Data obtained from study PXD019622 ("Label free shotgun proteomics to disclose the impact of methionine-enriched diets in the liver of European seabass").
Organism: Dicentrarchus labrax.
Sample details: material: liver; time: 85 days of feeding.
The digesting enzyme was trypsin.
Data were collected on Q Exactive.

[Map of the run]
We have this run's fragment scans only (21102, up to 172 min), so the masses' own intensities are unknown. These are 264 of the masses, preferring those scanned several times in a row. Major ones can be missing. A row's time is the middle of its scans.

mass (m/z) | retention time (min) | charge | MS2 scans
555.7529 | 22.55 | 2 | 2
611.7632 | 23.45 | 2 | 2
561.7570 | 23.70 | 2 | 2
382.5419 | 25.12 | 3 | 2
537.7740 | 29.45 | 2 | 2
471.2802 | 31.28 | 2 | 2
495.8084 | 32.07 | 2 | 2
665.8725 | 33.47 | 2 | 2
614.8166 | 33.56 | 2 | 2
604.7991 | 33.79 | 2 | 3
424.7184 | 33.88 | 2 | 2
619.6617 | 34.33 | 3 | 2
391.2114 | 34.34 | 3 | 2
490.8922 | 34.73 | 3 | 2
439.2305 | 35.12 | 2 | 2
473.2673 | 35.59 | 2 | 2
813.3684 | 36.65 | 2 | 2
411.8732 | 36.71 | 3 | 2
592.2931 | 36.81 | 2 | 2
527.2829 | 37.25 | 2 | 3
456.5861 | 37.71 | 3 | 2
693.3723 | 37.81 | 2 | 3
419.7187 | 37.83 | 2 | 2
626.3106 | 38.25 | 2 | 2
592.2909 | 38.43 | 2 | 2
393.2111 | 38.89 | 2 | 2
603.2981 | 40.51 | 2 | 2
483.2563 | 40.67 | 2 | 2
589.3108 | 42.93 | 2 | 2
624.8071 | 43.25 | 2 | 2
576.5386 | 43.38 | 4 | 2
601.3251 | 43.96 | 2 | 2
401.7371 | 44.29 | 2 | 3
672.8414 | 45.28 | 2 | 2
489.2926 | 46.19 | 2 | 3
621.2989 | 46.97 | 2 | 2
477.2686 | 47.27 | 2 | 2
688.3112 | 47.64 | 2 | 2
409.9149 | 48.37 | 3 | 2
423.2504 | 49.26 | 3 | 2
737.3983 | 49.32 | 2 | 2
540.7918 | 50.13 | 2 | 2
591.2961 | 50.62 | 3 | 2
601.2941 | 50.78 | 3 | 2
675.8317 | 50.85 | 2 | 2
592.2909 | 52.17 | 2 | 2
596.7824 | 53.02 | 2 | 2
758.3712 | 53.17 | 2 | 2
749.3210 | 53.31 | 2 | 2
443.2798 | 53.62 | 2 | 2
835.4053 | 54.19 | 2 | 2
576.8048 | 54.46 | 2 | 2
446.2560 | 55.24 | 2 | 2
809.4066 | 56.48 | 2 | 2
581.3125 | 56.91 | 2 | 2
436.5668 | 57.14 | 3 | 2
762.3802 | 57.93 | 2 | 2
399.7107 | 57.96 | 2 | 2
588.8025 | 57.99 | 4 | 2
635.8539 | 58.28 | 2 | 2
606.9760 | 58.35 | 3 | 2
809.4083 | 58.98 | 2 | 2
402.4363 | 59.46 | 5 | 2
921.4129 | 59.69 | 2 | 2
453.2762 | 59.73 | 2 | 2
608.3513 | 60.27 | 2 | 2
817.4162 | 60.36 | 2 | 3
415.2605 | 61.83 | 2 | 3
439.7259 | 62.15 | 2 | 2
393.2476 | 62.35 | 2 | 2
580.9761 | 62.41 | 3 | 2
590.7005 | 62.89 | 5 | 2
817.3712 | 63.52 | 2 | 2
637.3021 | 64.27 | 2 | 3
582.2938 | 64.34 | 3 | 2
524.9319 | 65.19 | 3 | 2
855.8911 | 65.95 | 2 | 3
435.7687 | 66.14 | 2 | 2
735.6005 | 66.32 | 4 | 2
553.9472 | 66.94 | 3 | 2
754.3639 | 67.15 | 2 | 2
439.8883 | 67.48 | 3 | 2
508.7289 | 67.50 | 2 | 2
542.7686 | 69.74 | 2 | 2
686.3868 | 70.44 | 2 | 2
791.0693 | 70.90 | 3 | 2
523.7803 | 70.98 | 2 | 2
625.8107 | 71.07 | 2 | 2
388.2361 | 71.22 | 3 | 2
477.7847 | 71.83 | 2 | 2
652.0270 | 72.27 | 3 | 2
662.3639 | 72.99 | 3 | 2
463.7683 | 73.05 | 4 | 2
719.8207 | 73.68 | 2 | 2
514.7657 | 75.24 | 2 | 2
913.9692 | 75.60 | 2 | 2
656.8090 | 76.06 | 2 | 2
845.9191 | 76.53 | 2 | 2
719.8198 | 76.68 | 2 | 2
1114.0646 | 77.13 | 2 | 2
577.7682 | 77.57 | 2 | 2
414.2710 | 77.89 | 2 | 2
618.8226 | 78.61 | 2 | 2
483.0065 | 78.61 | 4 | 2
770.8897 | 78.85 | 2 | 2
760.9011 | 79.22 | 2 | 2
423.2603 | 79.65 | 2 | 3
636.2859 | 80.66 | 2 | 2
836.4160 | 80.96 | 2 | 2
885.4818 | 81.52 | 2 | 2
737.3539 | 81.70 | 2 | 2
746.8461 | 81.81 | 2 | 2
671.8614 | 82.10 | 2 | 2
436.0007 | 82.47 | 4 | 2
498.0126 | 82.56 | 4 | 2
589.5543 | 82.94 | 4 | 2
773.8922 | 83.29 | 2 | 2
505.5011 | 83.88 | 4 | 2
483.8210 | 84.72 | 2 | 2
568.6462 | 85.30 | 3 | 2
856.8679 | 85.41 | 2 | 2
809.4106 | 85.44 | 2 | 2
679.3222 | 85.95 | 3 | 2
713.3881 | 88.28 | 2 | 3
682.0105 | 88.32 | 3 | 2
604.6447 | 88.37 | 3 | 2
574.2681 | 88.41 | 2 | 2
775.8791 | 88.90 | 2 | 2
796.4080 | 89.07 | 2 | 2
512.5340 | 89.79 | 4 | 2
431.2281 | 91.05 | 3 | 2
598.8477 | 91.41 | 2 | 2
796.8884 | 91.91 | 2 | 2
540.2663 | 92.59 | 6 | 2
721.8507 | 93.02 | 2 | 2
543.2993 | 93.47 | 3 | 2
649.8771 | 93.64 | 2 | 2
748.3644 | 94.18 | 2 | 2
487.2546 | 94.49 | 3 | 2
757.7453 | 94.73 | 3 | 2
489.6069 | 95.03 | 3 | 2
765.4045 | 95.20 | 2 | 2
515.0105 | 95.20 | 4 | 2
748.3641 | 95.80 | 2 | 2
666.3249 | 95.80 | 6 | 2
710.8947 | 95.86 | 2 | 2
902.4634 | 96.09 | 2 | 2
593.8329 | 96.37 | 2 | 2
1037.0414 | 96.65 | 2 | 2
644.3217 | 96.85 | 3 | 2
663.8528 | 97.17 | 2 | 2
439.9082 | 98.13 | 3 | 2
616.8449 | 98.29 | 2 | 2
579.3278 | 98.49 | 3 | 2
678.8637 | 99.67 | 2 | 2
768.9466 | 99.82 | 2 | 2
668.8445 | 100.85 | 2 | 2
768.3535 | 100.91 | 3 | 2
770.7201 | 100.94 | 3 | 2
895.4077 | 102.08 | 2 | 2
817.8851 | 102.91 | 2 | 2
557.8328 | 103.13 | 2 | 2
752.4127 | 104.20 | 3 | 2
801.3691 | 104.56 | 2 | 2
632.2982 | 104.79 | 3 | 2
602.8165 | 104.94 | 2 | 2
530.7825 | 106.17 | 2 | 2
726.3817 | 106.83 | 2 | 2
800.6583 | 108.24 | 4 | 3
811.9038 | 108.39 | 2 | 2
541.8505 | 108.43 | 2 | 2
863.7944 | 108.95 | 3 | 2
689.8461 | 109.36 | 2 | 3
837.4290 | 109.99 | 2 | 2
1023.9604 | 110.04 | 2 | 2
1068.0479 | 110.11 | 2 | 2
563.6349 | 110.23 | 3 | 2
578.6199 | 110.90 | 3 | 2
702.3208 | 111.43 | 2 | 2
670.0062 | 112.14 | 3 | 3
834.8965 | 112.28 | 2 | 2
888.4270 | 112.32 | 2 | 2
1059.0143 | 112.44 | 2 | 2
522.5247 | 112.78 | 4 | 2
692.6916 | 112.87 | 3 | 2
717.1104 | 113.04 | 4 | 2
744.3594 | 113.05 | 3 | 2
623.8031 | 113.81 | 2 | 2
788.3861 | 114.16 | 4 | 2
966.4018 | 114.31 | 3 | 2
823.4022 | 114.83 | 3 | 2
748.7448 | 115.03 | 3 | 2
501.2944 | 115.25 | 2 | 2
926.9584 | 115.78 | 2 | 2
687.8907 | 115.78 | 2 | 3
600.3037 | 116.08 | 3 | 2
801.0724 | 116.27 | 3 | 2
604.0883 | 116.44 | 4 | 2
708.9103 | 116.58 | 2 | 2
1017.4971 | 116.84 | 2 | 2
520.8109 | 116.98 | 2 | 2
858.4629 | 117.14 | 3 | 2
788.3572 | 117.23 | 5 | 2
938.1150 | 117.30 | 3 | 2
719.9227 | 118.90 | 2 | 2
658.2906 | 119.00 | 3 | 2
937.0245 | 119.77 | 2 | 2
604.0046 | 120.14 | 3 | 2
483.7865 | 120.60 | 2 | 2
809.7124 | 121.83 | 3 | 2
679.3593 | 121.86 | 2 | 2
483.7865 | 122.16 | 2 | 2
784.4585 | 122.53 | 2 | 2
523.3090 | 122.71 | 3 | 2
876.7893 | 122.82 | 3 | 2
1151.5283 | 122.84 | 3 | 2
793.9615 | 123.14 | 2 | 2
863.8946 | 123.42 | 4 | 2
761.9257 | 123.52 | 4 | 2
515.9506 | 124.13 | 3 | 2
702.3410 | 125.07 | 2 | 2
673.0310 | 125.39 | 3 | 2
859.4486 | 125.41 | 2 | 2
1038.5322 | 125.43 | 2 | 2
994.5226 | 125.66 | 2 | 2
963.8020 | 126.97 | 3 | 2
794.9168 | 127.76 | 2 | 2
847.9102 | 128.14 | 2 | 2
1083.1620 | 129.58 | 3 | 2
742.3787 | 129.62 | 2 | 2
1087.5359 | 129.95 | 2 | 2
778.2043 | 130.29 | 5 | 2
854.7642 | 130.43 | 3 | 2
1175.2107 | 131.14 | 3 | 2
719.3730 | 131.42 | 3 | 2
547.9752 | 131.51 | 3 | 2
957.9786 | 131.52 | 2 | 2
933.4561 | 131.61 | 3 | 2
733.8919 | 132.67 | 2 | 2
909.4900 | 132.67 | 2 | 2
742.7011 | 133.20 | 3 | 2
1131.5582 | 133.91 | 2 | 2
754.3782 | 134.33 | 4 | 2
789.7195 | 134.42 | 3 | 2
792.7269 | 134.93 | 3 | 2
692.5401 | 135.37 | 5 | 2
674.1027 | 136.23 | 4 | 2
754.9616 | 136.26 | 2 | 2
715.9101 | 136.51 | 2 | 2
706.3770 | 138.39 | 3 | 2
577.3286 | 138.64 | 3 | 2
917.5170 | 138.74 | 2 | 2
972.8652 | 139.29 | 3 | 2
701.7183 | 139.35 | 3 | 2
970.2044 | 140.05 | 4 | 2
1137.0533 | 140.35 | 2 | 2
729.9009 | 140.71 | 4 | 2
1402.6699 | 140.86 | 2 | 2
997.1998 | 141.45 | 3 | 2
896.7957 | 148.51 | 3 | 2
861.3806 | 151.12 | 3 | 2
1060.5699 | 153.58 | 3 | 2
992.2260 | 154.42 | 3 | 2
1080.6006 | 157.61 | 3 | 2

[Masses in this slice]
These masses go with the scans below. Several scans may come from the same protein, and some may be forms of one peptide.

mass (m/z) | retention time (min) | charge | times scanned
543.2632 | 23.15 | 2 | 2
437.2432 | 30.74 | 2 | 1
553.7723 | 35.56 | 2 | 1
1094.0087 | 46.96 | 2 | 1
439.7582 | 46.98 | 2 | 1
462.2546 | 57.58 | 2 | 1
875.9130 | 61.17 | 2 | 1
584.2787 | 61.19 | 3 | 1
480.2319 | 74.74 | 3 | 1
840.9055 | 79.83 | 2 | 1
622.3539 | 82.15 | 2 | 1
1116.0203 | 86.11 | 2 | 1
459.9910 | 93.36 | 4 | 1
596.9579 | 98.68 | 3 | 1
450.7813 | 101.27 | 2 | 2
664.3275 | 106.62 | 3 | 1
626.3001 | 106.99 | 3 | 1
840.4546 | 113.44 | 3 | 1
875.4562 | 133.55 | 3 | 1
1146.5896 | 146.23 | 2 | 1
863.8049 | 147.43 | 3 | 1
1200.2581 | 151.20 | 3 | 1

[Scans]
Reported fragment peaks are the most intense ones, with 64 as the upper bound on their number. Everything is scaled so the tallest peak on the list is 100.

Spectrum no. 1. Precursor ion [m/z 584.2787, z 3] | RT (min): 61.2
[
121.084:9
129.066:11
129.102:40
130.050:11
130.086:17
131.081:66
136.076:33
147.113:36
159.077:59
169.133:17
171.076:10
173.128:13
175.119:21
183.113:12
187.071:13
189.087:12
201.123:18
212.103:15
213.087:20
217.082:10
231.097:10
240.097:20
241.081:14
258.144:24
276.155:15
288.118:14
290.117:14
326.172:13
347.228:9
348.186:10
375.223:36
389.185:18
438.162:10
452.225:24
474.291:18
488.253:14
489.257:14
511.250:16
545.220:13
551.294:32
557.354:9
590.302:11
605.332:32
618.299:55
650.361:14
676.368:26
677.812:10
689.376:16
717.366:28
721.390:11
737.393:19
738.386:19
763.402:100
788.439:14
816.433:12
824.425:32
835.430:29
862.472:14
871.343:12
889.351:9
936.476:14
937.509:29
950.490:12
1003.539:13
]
Assigned peaks: 147.11 is y1 | 276.16 is y2 | 375.22 is y3 | 474.29 is y4 | 605.33 is y5 | 676.37 is y6 | 763.40 is y7 | 862.47 is y8 | 159.08 is b2 | 288.12 is b3 | 545.22 is b5 | 889.35 is b9 | 129.10 is y1-H2O | 130.09 is y1-NH3 | 258.14 is y2-H2O | 871.34 is b9-H2O | 131.08 is a2 | 290.12 is int. SAM | 389.19 is int. VSAM
Suggested sequence: SAEQEGEGTVSAMVVEK (99%)
Protein: Signal transducer and activator of transcription (stat1a, A0A8C4GH99)

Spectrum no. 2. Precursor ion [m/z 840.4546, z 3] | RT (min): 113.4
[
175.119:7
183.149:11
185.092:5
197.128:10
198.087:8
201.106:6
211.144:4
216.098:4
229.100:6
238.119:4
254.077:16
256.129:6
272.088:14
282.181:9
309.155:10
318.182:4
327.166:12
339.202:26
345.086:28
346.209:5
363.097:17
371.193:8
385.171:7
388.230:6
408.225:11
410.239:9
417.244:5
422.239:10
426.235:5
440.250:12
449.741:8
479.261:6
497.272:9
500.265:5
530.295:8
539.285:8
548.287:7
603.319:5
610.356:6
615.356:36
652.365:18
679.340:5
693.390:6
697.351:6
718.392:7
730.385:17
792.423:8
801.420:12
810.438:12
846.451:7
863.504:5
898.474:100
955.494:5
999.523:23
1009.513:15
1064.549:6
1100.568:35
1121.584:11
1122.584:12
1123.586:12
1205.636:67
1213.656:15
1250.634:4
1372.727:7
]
Assigned peaks: 175.12 is y1 | 388.23 is y3 | 615.36 is y6 | 730.39 is y7 | 801.42 is y8 | 898.47 is y9 | 449.74 is y9^2 | 999.52 is y10 | 500.27 is y10^2 | 1100.57 is y11 | 1213.66 is y12 | 256.13 is b3 | 327.17 is b4 | 440.25 is b5 | 697.35 is b7 | 810.44 is b8 | 846.45 is y17-H2O^2 | 238.12 is b3-H2O | 309.16 is b4-H2O | 422.24 is b5-H2O | 679.34 is b7-H2O | 792.42 is b8-H2O | 183.15 is int. LP-CO | 198.09 is int. QS-H2O | 211.14 is int. LP | 216.10 is int. QS | 282.18 is int. PAI | 339.20 is int. PIQ | 371.19 is int. IQE | 385.17 is int. TPAD | 410.24 is int. PAIQ | 426.24 is int. PIQS | 497.27 is int. PIQSA | 539.29 is int. PAIQE | 610.36 is int. PIQSAI | 652.37 is int. PAIQEL
Suggested sequence: SAPAIQELPIQSAITTPADGAVVNR (98%)
Protein: Sulfite oxidase (suox, A0A8C4EDH6)

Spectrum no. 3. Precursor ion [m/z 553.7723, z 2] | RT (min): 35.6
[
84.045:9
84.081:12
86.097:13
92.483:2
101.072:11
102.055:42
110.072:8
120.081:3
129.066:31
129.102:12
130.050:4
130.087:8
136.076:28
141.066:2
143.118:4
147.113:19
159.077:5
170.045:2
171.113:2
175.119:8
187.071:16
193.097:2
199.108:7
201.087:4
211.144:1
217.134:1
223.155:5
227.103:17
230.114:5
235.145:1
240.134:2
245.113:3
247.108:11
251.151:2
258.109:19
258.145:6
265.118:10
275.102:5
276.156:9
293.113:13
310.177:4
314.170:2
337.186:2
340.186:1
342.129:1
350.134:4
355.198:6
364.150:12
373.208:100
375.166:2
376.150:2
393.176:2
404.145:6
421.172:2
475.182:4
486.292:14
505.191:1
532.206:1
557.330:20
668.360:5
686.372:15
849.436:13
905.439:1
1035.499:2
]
Assigned peaks: 147.11 is y1 | 276.16 is y2 | 373.21 is y3 | 486.29 is y4 | 557.33 is y5 | 686.37 is y6 | 849.44 is y7 | 1035.50 is y9 | 129.07 is b2 | 258.11 is b3 | 421.17 is b4 | 129.10 is y1-H2O | 130.09 is y1-NH3 | 258.15 is y2-H2O | 355.20 is y3-H2O | 668.36 is y6-H2O | 532.21 is b5-H2O | 101.07 is a2 | 230.11 is a3 | 393.18 is a4 | 159.08 is int. GE-CO | 187.07 is int. GE | 199.11 is int. PE-CO | 201.09 is int. EA | 211.14 is int. LP | 227.10 is int. PE | 265.12 is int. EY-CO | 275.10 is int. EY-H2O | 293.11 is int. EY | 314.17 is int. EAL | 340.19 is int. LPE | 350.13 is int. GEY | 364.15 is int. YEA | 84.05 is immonium E-H2O | 84.08 is immonium K-NH3 | 86.10 is immonium L/I | 102.06 is immonium E | 136.08 is immonium Y
Suggested sequence: AGEYEALPEK (99%)
Protein: Formimidoyltransferase-cyclodeaminase (ftcd, A0A8C4H032)

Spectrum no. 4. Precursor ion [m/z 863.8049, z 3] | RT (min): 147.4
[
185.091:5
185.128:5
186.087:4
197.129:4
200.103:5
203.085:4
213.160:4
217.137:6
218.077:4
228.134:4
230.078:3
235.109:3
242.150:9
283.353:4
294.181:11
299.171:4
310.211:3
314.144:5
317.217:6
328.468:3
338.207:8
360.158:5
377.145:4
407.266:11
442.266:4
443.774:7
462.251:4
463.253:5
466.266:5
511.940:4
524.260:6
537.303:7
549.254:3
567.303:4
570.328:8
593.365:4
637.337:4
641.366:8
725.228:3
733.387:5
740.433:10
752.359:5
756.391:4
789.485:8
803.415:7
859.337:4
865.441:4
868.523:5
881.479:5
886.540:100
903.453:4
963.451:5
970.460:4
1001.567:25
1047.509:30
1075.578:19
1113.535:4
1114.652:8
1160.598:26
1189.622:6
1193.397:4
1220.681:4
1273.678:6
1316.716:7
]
Assigned peaks: 317.22 is y3 | 593.37 is y5 | 789.49 is y7 | 886.54 is y8 | 443.77 is y8^2 | 1001.57 is y9 | 1114.65 is y10 | 1316.72 is y12 | 442.27 is b4 | 733.39 is b7 | 1047.51 is b10 | 524.26 is b10^2 | 1160.60 is b11 | 1273.68 is b12 | 637.34 is b12^2 | 463.25 is y4-NH3 | 338.21 is y6-NH3^2 | 185.13 is int. LA | 186.09 is int. NA | 197.13 is int. PV | 203.09 is int. AM | 213.16 is int. VI | 235.11 is int. SF | 242.15 is int. LAG | 294.18 is int. PPV | 299.17 is int. NAI | 310.21 is int. PVI | 360.16 is int. MLD | 407.27 is int. PPVI | 570.33 is int. PPVIY | 641.37 is int. PPVIYA
Suggested sequence: KELAGSFENAILAMLDPPVIYAVK (90%)
Protein: Annexin (anxa13, A0A8P4GHC2)

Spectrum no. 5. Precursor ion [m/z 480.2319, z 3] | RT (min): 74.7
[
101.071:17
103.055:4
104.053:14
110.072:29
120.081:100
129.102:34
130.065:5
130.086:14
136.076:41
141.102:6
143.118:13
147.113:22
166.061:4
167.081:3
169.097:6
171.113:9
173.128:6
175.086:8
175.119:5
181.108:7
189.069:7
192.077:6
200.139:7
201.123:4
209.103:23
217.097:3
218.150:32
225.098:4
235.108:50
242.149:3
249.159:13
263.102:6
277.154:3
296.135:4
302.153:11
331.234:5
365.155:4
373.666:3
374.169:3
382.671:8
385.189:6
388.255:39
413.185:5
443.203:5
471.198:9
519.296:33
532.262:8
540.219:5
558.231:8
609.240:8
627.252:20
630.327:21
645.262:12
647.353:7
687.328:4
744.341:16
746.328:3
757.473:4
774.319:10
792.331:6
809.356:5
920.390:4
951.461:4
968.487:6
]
Assigned peaks: 147.11 is y1 | 218.15 is y2 | 331.23 is y3 | 388.26 is y4 | 519.30 is y5 | 647.35 is y6 | 968.49 is y9 | 263.10 is b2 | 471.20 is b4 | 558.23 is b5 | 645.26 is b6 | 792.33 is b7 | 920.39 is b8 | 129.10 is y1-H2O | 130.09 is y1-NH3 | 200.14 is y2-H2O | 201.12 is y2-NH3 | 630.33 is y6-NH3 | 951.46 is y9-NH3 | 540.22 is b5-H2O | 627.25 is b6-H2O | 774.32 is b7-H2O | 235.11 is a2 | 443.20 is a4 | 143.12 is int. GL-CO | 171.11 is int. GL | 181.11 is int. AH-CO | 189.07 is int. MG | 209.10 is int. AH | 225.10 is int. HS | 242.15 is int. GLA | 296.14 is int. AHS | 302.15 is int. MGL | 101.07 is immonium Q | 104.05 is immonium M | 110.07 is immonium H | 120.08 is immonium F
Suggested sequence: DFAHSSFQMGLAK (99%)
Protein: Isocitrate dehydrogenase [NADP] (idh1, A0A8C4IYQ0)

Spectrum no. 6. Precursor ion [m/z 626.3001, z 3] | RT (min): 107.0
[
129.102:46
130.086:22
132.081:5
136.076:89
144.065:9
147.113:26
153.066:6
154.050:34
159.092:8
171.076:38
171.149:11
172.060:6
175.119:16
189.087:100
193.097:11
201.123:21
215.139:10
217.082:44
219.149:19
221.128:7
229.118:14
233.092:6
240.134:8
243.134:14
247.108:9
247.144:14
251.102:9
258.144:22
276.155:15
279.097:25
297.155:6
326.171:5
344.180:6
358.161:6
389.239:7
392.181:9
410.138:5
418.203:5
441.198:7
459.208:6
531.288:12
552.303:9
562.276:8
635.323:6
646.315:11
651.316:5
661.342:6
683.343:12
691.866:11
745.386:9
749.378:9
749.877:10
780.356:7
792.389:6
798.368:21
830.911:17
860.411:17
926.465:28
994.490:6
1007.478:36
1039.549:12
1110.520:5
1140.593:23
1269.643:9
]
Assigned peaks: 147.11 is y1 | 276.16 is y2 | 389.24 is y3 | 552.30 is y4 | 683.34 is y5 | 798.37 is y6 | 926.47 is y7 | 1039.55 is y8 | 1140.59 is y9 | 1269.64 is y10 | 635.32 is y10^2 | 691.87 is y11^2 | 749.38 is y12^2 | 830.91 is y13^2 | 217.08 is b2 | 129.10 is y1-H2O | 130.09 is y1-NH3 | 258.14 is y2-H2O | 780.36 is y6-H2O | 189.09 is a2 | 201.12 is int. DL-CO | 215.14 is int. TI | 229.12 is int. DL | 243.13 is int. LE | 251.10 is int. YD-CO | 279.10 is int. YD | 326.17 is int. LET-H2O | 344.18 is int. LET | 358.16 is int. DLE | 392.18 is int. YDL | 410.14 is int. DMY | 459.21 is int. DLET | 136.08 is immonium Y | 749.88 is y12^2+i
Suggested sequence: SEYDLETIKDMYLEK (99%)
Protein: Annexin (anxa13, A0A8P4GHC2)

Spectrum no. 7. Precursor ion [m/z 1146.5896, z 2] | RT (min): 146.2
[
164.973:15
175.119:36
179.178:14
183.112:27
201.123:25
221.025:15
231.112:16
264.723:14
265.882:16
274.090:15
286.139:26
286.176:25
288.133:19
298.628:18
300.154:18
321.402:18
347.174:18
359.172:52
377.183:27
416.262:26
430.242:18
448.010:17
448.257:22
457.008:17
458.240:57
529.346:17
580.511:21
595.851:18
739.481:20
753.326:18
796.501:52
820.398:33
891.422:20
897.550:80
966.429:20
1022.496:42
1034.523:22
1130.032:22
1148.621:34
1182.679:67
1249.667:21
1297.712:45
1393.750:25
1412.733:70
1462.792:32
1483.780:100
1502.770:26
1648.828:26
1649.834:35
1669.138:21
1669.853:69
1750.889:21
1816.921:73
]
Assigned peaks: 175.12 is y1 | 416.26 is y3 | 529.35 is y4 | 739.48 is y6 | 796.50 is y7 | 897.55 is y8 | 1182.68 is y11 | 1297.71 is y12 | 1412.73 is y13 | 1483.78 is y14 | 1669.85 is y15 | 1816.92 is y16 | 377.18 is b4 | 359.17 is b4-H2O | 458.24 is b5-H2O | 183.11 is int. TV-H2O | 201.12 is int. TV | 286.14 is int. DGL
Suggested sequence: AGFTVFWADDGLDTGPILLQR (99%)
Protein: formyltetrahydrofolate dehydrogenase (aldh1l2, A0A8P4KPP6)

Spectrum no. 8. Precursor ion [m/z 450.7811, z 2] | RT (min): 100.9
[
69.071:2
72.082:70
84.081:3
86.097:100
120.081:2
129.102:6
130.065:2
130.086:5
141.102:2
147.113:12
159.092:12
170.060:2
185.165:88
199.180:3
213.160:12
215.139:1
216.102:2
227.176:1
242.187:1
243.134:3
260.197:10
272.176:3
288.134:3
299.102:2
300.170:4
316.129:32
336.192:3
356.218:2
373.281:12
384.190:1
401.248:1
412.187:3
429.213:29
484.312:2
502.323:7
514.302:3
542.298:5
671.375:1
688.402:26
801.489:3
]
Assigned peaks: 147.11 is y1 | 260.20 is y2 | 373.28 is y3 | 502.32 is y4 | 688.40 is y5 | 801.49 is y6 | 401.25 is y6^2 | 213.16 is b2 | 129.10 is y1-H2O | 130.09 is y1-NH3 | 242.19 is y2-H2O | 484.31 is y4-H2O | 671.38 is y5-NH3 | 336.19 is y5-NH3^2 | 185.17 is a2 | 199.18 is int. LI-CO | 215.14 is int. EL-CO | 227.18 is int. LI | 243.13 is int. EL | 272.18 is int. IW-CO | 288.13 is int. WE-CO | 300.17 is int. IW | 316.13 is int. WE | 356.22 is int. ELI | 429.21 is int. IWE | 542.30 is int. IWEL | 72.08 is immonium V | 84.08 is immonium K-NH3 | 86.10 is immonium L/I | 159.09 is immonium W
Suggested sequence: VIWELIK (99%)
Protein: Isocitrate dehydrogenase [NADP] (idh1, A0A8C4IYQ0)

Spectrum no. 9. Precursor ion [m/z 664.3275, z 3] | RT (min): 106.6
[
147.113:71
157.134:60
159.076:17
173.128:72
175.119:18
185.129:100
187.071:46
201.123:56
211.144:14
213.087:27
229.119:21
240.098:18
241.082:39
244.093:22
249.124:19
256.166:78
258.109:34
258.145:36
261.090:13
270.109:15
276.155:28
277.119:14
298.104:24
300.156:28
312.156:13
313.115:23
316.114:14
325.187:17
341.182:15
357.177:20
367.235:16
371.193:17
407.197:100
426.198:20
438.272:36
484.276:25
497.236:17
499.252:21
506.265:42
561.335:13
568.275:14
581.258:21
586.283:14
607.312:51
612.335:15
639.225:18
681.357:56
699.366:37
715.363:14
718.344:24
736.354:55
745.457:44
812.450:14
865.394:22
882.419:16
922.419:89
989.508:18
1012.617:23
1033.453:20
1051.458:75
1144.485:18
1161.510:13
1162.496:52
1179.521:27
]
Assigned peaks: 147.11 is y1 | 276.16 is y2 | 407.20 is y3 | 506.27 is y4 | 607.31 is y5 | 736.35 is y6 | 865.39 is y7 | 922.42 is y8 | 1051.46 is y9 | 1179.52 is y10 | 185.13 is b2 | 256.17 is b3 | 484.28 is b5 | 612.34 is b6 | 699.37 is b7 | 812.45 is b8 | 258.15 is y2-H2O | 718.34 is y6-H2O | 1033.45 is y9-H2O | 1161.51 is y10-H2O | 1162.50 is y10-NH3 | 581.26 is y10-H2O^2 | 681.36 is b7-H2O | 157.13 is a2 | 159.08 is int. EG-CO | 173.13 is int. SI-CO | 187.07 is int. EG | 201.12 is int. SI | 229.12 is int. LD | 240.10 is int. QE-H2O | 244.09 is int. DQ | 258.11 is int. QE | 261.09 is int. ME | 298.10 is int. EGE-H2O | 300.16 is int. ALD | 316.11 is int. EGE | 357.18 is int. LDQ | 371.19 is int. IQE
Suggested sequence: LAALDQSIQEGEETVMEK (99%)
Protein: PX domain-containing protein (snx4, A0A8C4EZA6)

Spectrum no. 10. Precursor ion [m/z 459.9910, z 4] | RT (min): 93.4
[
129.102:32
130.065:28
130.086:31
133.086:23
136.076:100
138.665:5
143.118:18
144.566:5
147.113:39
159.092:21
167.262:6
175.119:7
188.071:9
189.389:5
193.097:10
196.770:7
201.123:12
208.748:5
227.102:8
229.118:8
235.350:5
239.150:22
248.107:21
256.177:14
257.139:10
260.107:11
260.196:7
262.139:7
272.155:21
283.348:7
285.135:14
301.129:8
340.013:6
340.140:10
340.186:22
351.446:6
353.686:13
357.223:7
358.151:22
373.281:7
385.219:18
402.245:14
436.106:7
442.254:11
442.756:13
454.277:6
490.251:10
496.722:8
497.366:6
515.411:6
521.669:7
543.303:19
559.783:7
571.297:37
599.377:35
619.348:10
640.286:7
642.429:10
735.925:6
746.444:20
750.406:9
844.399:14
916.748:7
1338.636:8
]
Assigned peaks: 147.11 is y1 | 260.20 is y2 | 373.28 is y3 | 599.38 is y5 | 746.44 is y6 | 442.25 is y7^2 | 256.18 is b2 | 385.22 is b3 | 571.30 is b4 | 129.10 is y1-H2O | 130.09 is y1-NH3 | 239.15 is b2-NH3 | 357.22 is a3 | 543.30 is a4 | 227.10 is int. PE | 257.14 is int. HF-CO | 285.14 is int. HF | 301.13 is int. YH | 340.19 is int. PEL | 358.15 is int. GYH | 136.08 is immonium Y | 159.09 is immonium W
Suggested sequence: VREWYGYHFPELIK (99%)
Protein: Nucleolar protein 56 (nop56, A0A8C4IQB0)

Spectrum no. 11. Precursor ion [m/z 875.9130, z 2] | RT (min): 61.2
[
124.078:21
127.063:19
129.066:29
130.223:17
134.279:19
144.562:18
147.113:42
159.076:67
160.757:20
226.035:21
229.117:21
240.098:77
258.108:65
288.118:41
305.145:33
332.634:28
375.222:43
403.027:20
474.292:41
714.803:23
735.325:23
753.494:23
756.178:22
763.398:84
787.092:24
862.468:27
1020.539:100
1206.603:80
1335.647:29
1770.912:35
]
Same neutral mass as scan 1, in a different charge state and at about the same time. Shared peaks include that scan's b2, b3, y1, y3, y4, y7 and y8.
Assigned peaks: 147.11 is y1 | 375.22 is y3 | 474.29 is y4 | 763.40 is y7 | 862.47 is y8 | 1020.54 is y10 | 1206.60 is y12 | 1335.65 is y13 | 159.08 is b2 | 288.12 is b3 | 229.12 is int. VE | 240.10 is int. EQ-H2O | 258.11 is int. EQ
Suggested sequence: SAEQEGEGTVSAMVVEK (99%)
Protein: Signal transducer and activator of transcription (stat1a, A0A8C4GH99)

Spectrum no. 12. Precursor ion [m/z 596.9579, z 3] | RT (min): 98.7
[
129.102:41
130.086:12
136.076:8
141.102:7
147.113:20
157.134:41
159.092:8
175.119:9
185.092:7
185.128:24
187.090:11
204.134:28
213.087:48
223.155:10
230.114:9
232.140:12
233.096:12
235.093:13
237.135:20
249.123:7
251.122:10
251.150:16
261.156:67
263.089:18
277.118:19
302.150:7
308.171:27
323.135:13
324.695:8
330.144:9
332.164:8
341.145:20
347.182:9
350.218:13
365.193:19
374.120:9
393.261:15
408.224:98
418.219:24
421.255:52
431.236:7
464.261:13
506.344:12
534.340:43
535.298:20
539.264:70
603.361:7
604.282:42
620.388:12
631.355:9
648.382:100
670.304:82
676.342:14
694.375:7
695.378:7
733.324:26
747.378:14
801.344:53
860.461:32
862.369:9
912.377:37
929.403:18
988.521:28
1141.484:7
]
Assigned peaks: -
Suggested sequence: no peptide assigned

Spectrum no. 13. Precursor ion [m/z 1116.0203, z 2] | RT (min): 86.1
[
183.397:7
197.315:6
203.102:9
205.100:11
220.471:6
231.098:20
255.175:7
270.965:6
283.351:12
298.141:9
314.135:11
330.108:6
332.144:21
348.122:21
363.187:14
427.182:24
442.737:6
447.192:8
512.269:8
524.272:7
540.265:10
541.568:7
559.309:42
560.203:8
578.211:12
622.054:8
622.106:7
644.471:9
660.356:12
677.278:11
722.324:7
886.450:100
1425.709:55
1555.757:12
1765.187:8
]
Assigned peaks: 363.19 is y3 | 559.31 is y5 | 660.36 is y6 | 886.45 is y8 | 1425.71 is y13 | 231.10 is b2 | 332.14 is b3 | 578.21 is b5 | 677.28 is b6 | 314.14 is b3-H2O | 560.20 is b5-H2O | 203.10 is a2 | 298.14 is int. EPA | 348.12 is int. TMD | 427.18 is int. EPAE | 447.19 is int. TMDV | 524.27 is int. PETPV | 540.27 is int. PAEEI
Suggested sequence: TETMDVEPAEEIPETPVSEK (90%)
Protein: Nucleolar protein 56 (nop56, A0A8C4IQB0)

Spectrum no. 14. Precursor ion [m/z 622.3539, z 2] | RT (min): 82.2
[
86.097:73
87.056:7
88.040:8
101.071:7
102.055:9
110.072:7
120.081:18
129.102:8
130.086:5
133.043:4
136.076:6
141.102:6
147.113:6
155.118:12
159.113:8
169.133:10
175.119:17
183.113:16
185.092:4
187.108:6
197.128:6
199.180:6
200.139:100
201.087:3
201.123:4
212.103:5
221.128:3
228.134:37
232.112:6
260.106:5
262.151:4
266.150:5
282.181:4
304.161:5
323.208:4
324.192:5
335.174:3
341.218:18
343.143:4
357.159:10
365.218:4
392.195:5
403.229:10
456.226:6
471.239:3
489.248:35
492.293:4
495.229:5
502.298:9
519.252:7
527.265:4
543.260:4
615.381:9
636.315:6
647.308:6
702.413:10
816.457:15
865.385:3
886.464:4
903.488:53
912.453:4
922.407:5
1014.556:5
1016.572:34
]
Assigned peaks: 175.12 is y1 | 304.16 is y2 | 403.23 is y3 | 502.30 is y4 | 615.38 is y5 | 702.41 is y6 | 816.46 is y7 | 903.49 is y8 | 1016.57 is y9 | 228.13 is b2 | 341.22 is b3 | 886.46 is y8-NH3 | 323.21 is b3-H2O | 324.19 is b3-NH3 | 87.06 is a1 | 200.14 is a2 | 183.11 is int. LS-H2O | 201.12 is int. LS | 86.10 is immonium L/I | 102.06 is immonium E
Suggested sequence: NLLSNSLVVER (99%)
Protein: Signal transducer and activator of transcription (stat1a, A0A8C4GH99)
Probably mixed in: VSPVC[Carbamidomethyl]VAETGDNFPGGMK, 3+, precursor 622.29. Ions: 147.11 is y1 | 187.11 is b2 | 335.17 is y3 | 392.20 is y4 | 489.25 is y5 | 543.26 is b5 | 636.32 is y6 | 865.39 is y8 | 922.41 is y9

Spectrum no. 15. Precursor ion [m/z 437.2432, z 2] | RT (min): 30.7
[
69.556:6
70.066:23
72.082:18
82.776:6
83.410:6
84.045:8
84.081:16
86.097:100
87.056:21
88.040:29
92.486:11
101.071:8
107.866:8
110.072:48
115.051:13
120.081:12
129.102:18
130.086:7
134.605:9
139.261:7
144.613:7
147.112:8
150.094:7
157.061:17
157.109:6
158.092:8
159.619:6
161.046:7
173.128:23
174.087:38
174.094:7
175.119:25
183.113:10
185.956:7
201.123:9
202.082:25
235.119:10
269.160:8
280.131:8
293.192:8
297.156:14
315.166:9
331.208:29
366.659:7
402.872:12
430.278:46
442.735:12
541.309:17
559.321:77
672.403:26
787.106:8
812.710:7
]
Assigned peaks: 175.12 is y1 | 331.21 is y3 | 430.28 is y4 | 559.32 is y5 | 672.40 is y6 | 202.08 is b2 | 315.17 is b3 | 157.11 is y1-H2O | 158.09 is y1-NH3 | 541.31 is y5-H2O | 297.16 is b3-H2O | 87.06 is a1 | 174.09 is a2 | 173.13 is int. SI-CO | 183.11 is int. SI-H2O | 201.12 is int. SI | 72.08 is immonium V | 84.05 is immonium E-H2O | 86.10 is immonium L/I
Suggested sequence: NSIEVGVR (99%)
Protein: Acyl-coenzyme A thioesterase 11 (acot11a, A0A8C4D5Q0)

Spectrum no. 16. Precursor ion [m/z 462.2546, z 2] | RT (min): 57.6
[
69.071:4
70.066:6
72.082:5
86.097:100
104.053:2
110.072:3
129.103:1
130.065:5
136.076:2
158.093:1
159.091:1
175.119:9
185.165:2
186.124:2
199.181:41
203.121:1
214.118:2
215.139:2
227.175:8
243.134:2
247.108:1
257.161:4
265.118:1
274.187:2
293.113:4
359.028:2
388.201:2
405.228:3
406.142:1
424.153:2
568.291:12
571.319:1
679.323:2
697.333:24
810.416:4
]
Assigned peaks: 175.12 is y1 | 274.19 is y2 | 405.23 is y3 | 568.29 is y4 | 697.33 is y5 | 810.42 is y6 | 227.18 is b2 | 158.09 is y1-NH3 | 257.16 is y2-NH3 | 388.20 is y3-NH3 | 679.32 is y5-H2O | 199.18 is a2 | 215.14 is int. IE-CO | 243.13 is int. IE | 265.12 is int. EY-CO | 293.11 is int. EY | 406.14 is int. EYM-H2O | 424.15 is int. EYM | 72.08 is immonium V | 86.10 is immonium L/I | 104.05 is immonium M | 136.08 is immonium Y
Suggested sequence: IIEYMVR (99%)
Protein: Formimidoyltransferase-cyclodeaminase (ftcd, A0A8C4H032)

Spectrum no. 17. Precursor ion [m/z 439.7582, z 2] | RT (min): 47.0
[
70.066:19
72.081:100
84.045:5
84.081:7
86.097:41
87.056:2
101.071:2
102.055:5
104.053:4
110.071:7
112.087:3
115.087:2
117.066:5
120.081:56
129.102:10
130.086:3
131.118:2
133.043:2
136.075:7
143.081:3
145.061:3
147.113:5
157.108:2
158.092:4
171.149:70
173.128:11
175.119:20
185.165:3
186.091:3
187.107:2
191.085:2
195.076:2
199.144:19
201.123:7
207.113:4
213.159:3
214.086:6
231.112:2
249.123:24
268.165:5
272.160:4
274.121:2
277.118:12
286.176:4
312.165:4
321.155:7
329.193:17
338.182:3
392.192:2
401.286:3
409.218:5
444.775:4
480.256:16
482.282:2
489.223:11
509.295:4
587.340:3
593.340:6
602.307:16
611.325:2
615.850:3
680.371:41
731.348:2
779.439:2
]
Assigned peaks: 175.12 is y1 | 338.18 is y2 | 409.22 is y3 | 480.26 is y4 | 593.34 is y5 | 680.37 is y6 | 779.44 is y7 | 199.14 is b2 | 286.18 is b3 | 157.11 is y1-H2O | 158.09 is y1-NH3 | 321.16 is y2-NH3 | 392.19 is y3-NH3 | 268.17 is b3-H2O | 171.15 is a2 | 115.09 is int. AA-CO | 143.08 is int. AA | 173.13 is int. SL-CO | 187.11 is int. VS | 201.12 is int. SL | 272.16 is int. SLA | 72.08 is immonium V | 86.10 is immonium L/I | 112.09 is immonium R-NH3 | 136.08 is immonium Y
Suggested sequence: VVSLAAYR (99%)
Protein: Nucleolar protein 56 (nop56, A0A8C4IQB0)

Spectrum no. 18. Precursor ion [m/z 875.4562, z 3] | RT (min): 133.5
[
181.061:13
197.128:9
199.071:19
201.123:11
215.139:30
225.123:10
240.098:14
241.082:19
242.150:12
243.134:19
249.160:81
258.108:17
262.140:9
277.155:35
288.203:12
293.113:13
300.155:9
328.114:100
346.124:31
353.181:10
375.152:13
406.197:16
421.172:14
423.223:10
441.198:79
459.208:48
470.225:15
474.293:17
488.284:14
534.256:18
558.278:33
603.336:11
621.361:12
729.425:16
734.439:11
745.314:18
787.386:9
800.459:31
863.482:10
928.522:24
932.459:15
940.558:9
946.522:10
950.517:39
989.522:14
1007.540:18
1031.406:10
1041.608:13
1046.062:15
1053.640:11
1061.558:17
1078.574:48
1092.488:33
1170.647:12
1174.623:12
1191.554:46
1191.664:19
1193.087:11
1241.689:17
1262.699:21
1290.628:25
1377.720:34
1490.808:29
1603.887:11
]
Assigned peaks: 734.44 is y7 | 863.48 is y8 | 950.52 is y9 | 1078.57 is y10 | 1191.66 is y11 | 1262.70 is y12 | 1377.72 is y13 | 1490.81 is y14 | 1603.89 is y15 | 989.52 is y19^2 | 1046.06 is y20^2 | 1174.62 is y22^2 | 277.16 is b2 | 406.20 is b3 | 534.26 is b4 | 1061.56 is y10-NH3 | 249.16 is a2 | 300.16 is int. LDA | 375.15 is int. SGTE | 421.17 is int. YEQ
Suggested sequence: IYEQLSGTEILDAIQSETSGTLKK (90%)
Protein: Annexin (anxa13, A0A8P4GHC2)

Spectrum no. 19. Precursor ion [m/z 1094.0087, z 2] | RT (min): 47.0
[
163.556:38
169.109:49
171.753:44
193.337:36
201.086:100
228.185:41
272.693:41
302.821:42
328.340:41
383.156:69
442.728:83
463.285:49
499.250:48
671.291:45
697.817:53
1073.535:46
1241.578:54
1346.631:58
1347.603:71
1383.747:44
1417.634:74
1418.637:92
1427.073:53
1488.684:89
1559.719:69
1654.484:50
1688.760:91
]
Assigned peaks: 1417.63 is y14 | 1488.68 is y15 | 1559.72 is y16 | 1688.76 is y17 | 201.09 is b2 | 499.25 is b5 | 1418.64 is y14+i
Suggested sequence: AEVQAEAAAADNGVEETDTPAK (90%)
Protein: Nucleolar protein 56 (nop56, A0A8C4IQB0)

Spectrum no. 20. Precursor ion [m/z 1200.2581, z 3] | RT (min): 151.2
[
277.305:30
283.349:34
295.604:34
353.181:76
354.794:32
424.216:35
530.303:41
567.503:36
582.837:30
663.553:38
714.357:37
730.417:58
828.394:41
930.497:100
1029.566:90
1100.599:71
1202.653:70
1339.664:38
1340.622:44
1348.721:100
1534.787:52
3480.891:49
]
Assigned peaks: 530.30 is y4 | 730.42 is y6 | 930.50 is y8 | 1029.57 is y9 | 1100.60 is y10 | 1348.72 is y12 | 1534.79 is y13 | 714.36 is b6 | 828.39 is b8 | 353.18 is b3-NH3 | 424.22 is b4-NH3
Suggested sequence: QQIAC[Carbamidomethyl]IGGPPNAC[Carbamidomethyl]VDQLQNWFTAVAESLQQVR (90%)
Protein: Signal transducer and activator of transcription (stat1a, A0A8C4GH99)

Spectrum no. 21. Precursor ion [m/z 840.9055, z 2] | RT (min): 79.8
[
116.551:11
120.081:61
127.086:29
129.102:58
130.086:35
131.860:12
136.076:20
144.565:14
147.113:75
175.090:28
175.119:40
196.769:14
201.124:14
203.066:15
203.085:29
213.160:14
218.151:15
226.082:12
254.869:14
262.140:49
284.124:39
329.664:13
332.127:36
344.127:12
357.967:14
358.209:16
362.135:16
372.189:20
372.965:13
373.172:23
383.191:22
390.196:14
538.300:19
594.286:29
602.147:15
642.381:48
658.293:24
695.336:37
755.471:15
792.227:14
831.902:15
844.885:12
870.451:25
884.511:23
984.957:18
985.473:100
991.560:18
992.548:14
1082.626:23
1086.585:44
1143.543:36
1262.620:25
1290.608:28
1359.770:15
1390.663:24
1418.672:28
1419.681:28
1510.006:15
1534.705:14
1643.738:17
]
Assigned peaks: 147.11 is y1 | 262.14 is y2 | 390.20 is y3 | 594.29 is y5 | 695.34 is y6 | 658.29 is b5 | 870.45 is b7 | 985.47 is b8 | 1143.54 is b10 | 1290.61 is b11 | 1418.67 is b12 | 129.10 is y1-H2O | 130.09 is y1-NH3 | 372.19 is y3-H2O | 373.17 is y3-NH3 | 1419.68 is y12-NH3 | 1262.62 is a11 | 213.16 is int. VL | 120.08 is immonium F
Suggested sequence: GWREEVLDTGFQDK isolated at M+1 (99%)
Protein: PX domain-containing protein (snx4, A0A8C4EZA6)

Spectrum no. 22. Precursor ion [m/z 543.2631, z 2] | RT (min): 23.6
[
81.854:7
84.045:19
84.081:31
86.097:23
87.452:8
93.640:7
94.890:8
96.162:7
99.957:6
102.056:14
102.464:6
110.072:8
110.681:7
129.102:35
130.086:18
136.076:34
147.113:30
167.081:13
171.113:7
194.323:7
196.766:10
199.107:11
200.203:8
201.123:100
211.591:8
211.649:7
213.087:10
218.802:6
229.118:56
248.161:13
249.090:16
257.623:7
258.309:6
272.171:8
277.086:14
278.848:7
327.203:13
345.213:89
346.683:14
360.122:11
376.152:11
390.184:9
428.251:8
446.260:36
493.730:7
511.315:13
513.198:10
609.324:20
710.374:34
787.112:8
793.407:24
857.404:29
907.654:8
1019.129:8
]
Assigned peaks: 147.11 is y1 | 248.16 is y2 | 345.21 is y3 | 446.26 is y4 | 609.32 is y5 | 710.37 is y6 | 857.40 is y7 | 493.73 is y8^2 | 229.12 is b2 | 376.15 is b3 | 129.10 is y1-H2O | 130.09 is y1-NH3 | 327.20 is y3-H2O | 428.25 is y4-H2O | 346.68 is y6-H2O^2 | 793.41 is y7-CH4SO | 201.12 is a2 | 171.11 is int. TP-CO | 199.11 is int. TP | 249.09 is int. M[Oxidation]T | 277.09 is int. EM[Oxidation] | 513.20 is int. M[Oxidation]TYT | 84.05 is immonium E-H2O | 84.08 is immonium K-NH3 | 102.06 is immonium E | 136.08 is immonium Y
Suggested sequence: VEM[Oxidation]TYTPTK (99%)
Protein: Isocitrate dehydrogenase [NADP] (idh1, A0A8C4IYQ0)

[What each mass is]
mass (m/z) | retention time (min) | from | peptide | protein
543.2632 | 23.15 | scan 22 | VEM[Oxidation]TYTPTK | idh1
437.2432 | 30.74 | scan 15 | NSIEVGVR | acot11a
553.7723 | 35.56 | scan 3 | AGEYEALPEK | ftcd
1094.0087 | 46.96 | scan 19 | AEVQAEAAAADNGVEETDTPAK | nop56
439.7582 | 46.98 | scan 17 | VVSLAAYR | nop56
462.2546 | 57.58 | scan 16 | IIEYMVR | ftcd
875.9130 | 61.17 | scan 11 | SAEQEGEGTVSAMVVEK | stat1a
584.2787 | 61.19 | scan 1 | SAEQEGEGTVSAMVVEK | stat1a
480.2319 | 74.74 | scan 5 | DFAHSSFQMGLAK | idh1
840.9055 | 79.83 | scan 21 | GWREEVLDTGFQDK isolated at M+1 | snx4
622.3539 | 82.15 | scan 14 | NLLSNSLVVER | stat1a
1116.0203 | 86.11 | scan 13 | TETMDVEPAEEIPETPVSEK | nop56
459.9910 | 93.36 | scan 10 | VREWYGYHFPELIK | nop56
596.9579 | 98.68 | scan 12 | no label | -
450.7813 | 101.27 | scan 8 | VIWELIK | idh1
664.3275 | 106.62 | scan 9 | LAALDQSIQEGEETVMEK | snx4
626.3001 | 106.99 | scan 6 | SEYDLETIKDMYLEK | anxa13
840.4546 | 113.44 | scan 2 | SAPAIQELPIQSAITTPADGAVVNR | suox
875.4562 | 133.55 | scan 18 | IYEQLSGTEILDAIQSETSGTLKK | anxa13
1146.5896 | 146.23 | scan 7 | AGFTVFWADDGLDTGPILLQR | aldh1l2
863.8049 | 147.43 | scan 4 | KELAGSFENAILAMLDPPVIYAVK | anxa13
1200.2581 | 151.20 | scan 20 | QQIAC[Carbamidomethyl]IGGPPNAC[Carbamidomethyl]VDQLQNWFTAVAESLQQVR | stat1a

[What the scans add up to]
- Scans 1, 11, 14 and 20: 3 peptides of Signal transducer and activator of transcription (stat1a, A0A8C4GH99). These scans cover residues 121-137, 241-272 and 309-319 of its 778 residues.
- Scans 3 and 16: 2 peptides of Formimidoyltransferase-cyclodeaminase (ftcd, A0A8C4H032). These scans cover residues 149-158 and 327-333 of its 545 residues.
- Scans 4, 6 and 18: 3 peptides of Annexin (anxa13, A0A8P4GHC2). These scans cover residues 122-145, 263-286 and 328-342 of its 368 residues.
- Scans 5, 8 and 22: 3 peptides of Isocitrate dehydrogenase [NADP] (idh1, A0A8C4IYQ0). These scans cover residues 38-44, 169-177 and 207-219 of its 431 residues.
- Scans 9 and 21: 2 peptides of PX domain-containing protein (snx4, A0A8C4EZA6). These scans cover residues 173-186 and 362-379 of its 438 residues.
- Scans 10, 13, 17 and 19: 4 peptides of Nucleolar protein 56 (nop56, A0A8C4IQB0). These scans cover residues 190-203, 272-279, 518-539 and 546-565 of its 576 residues.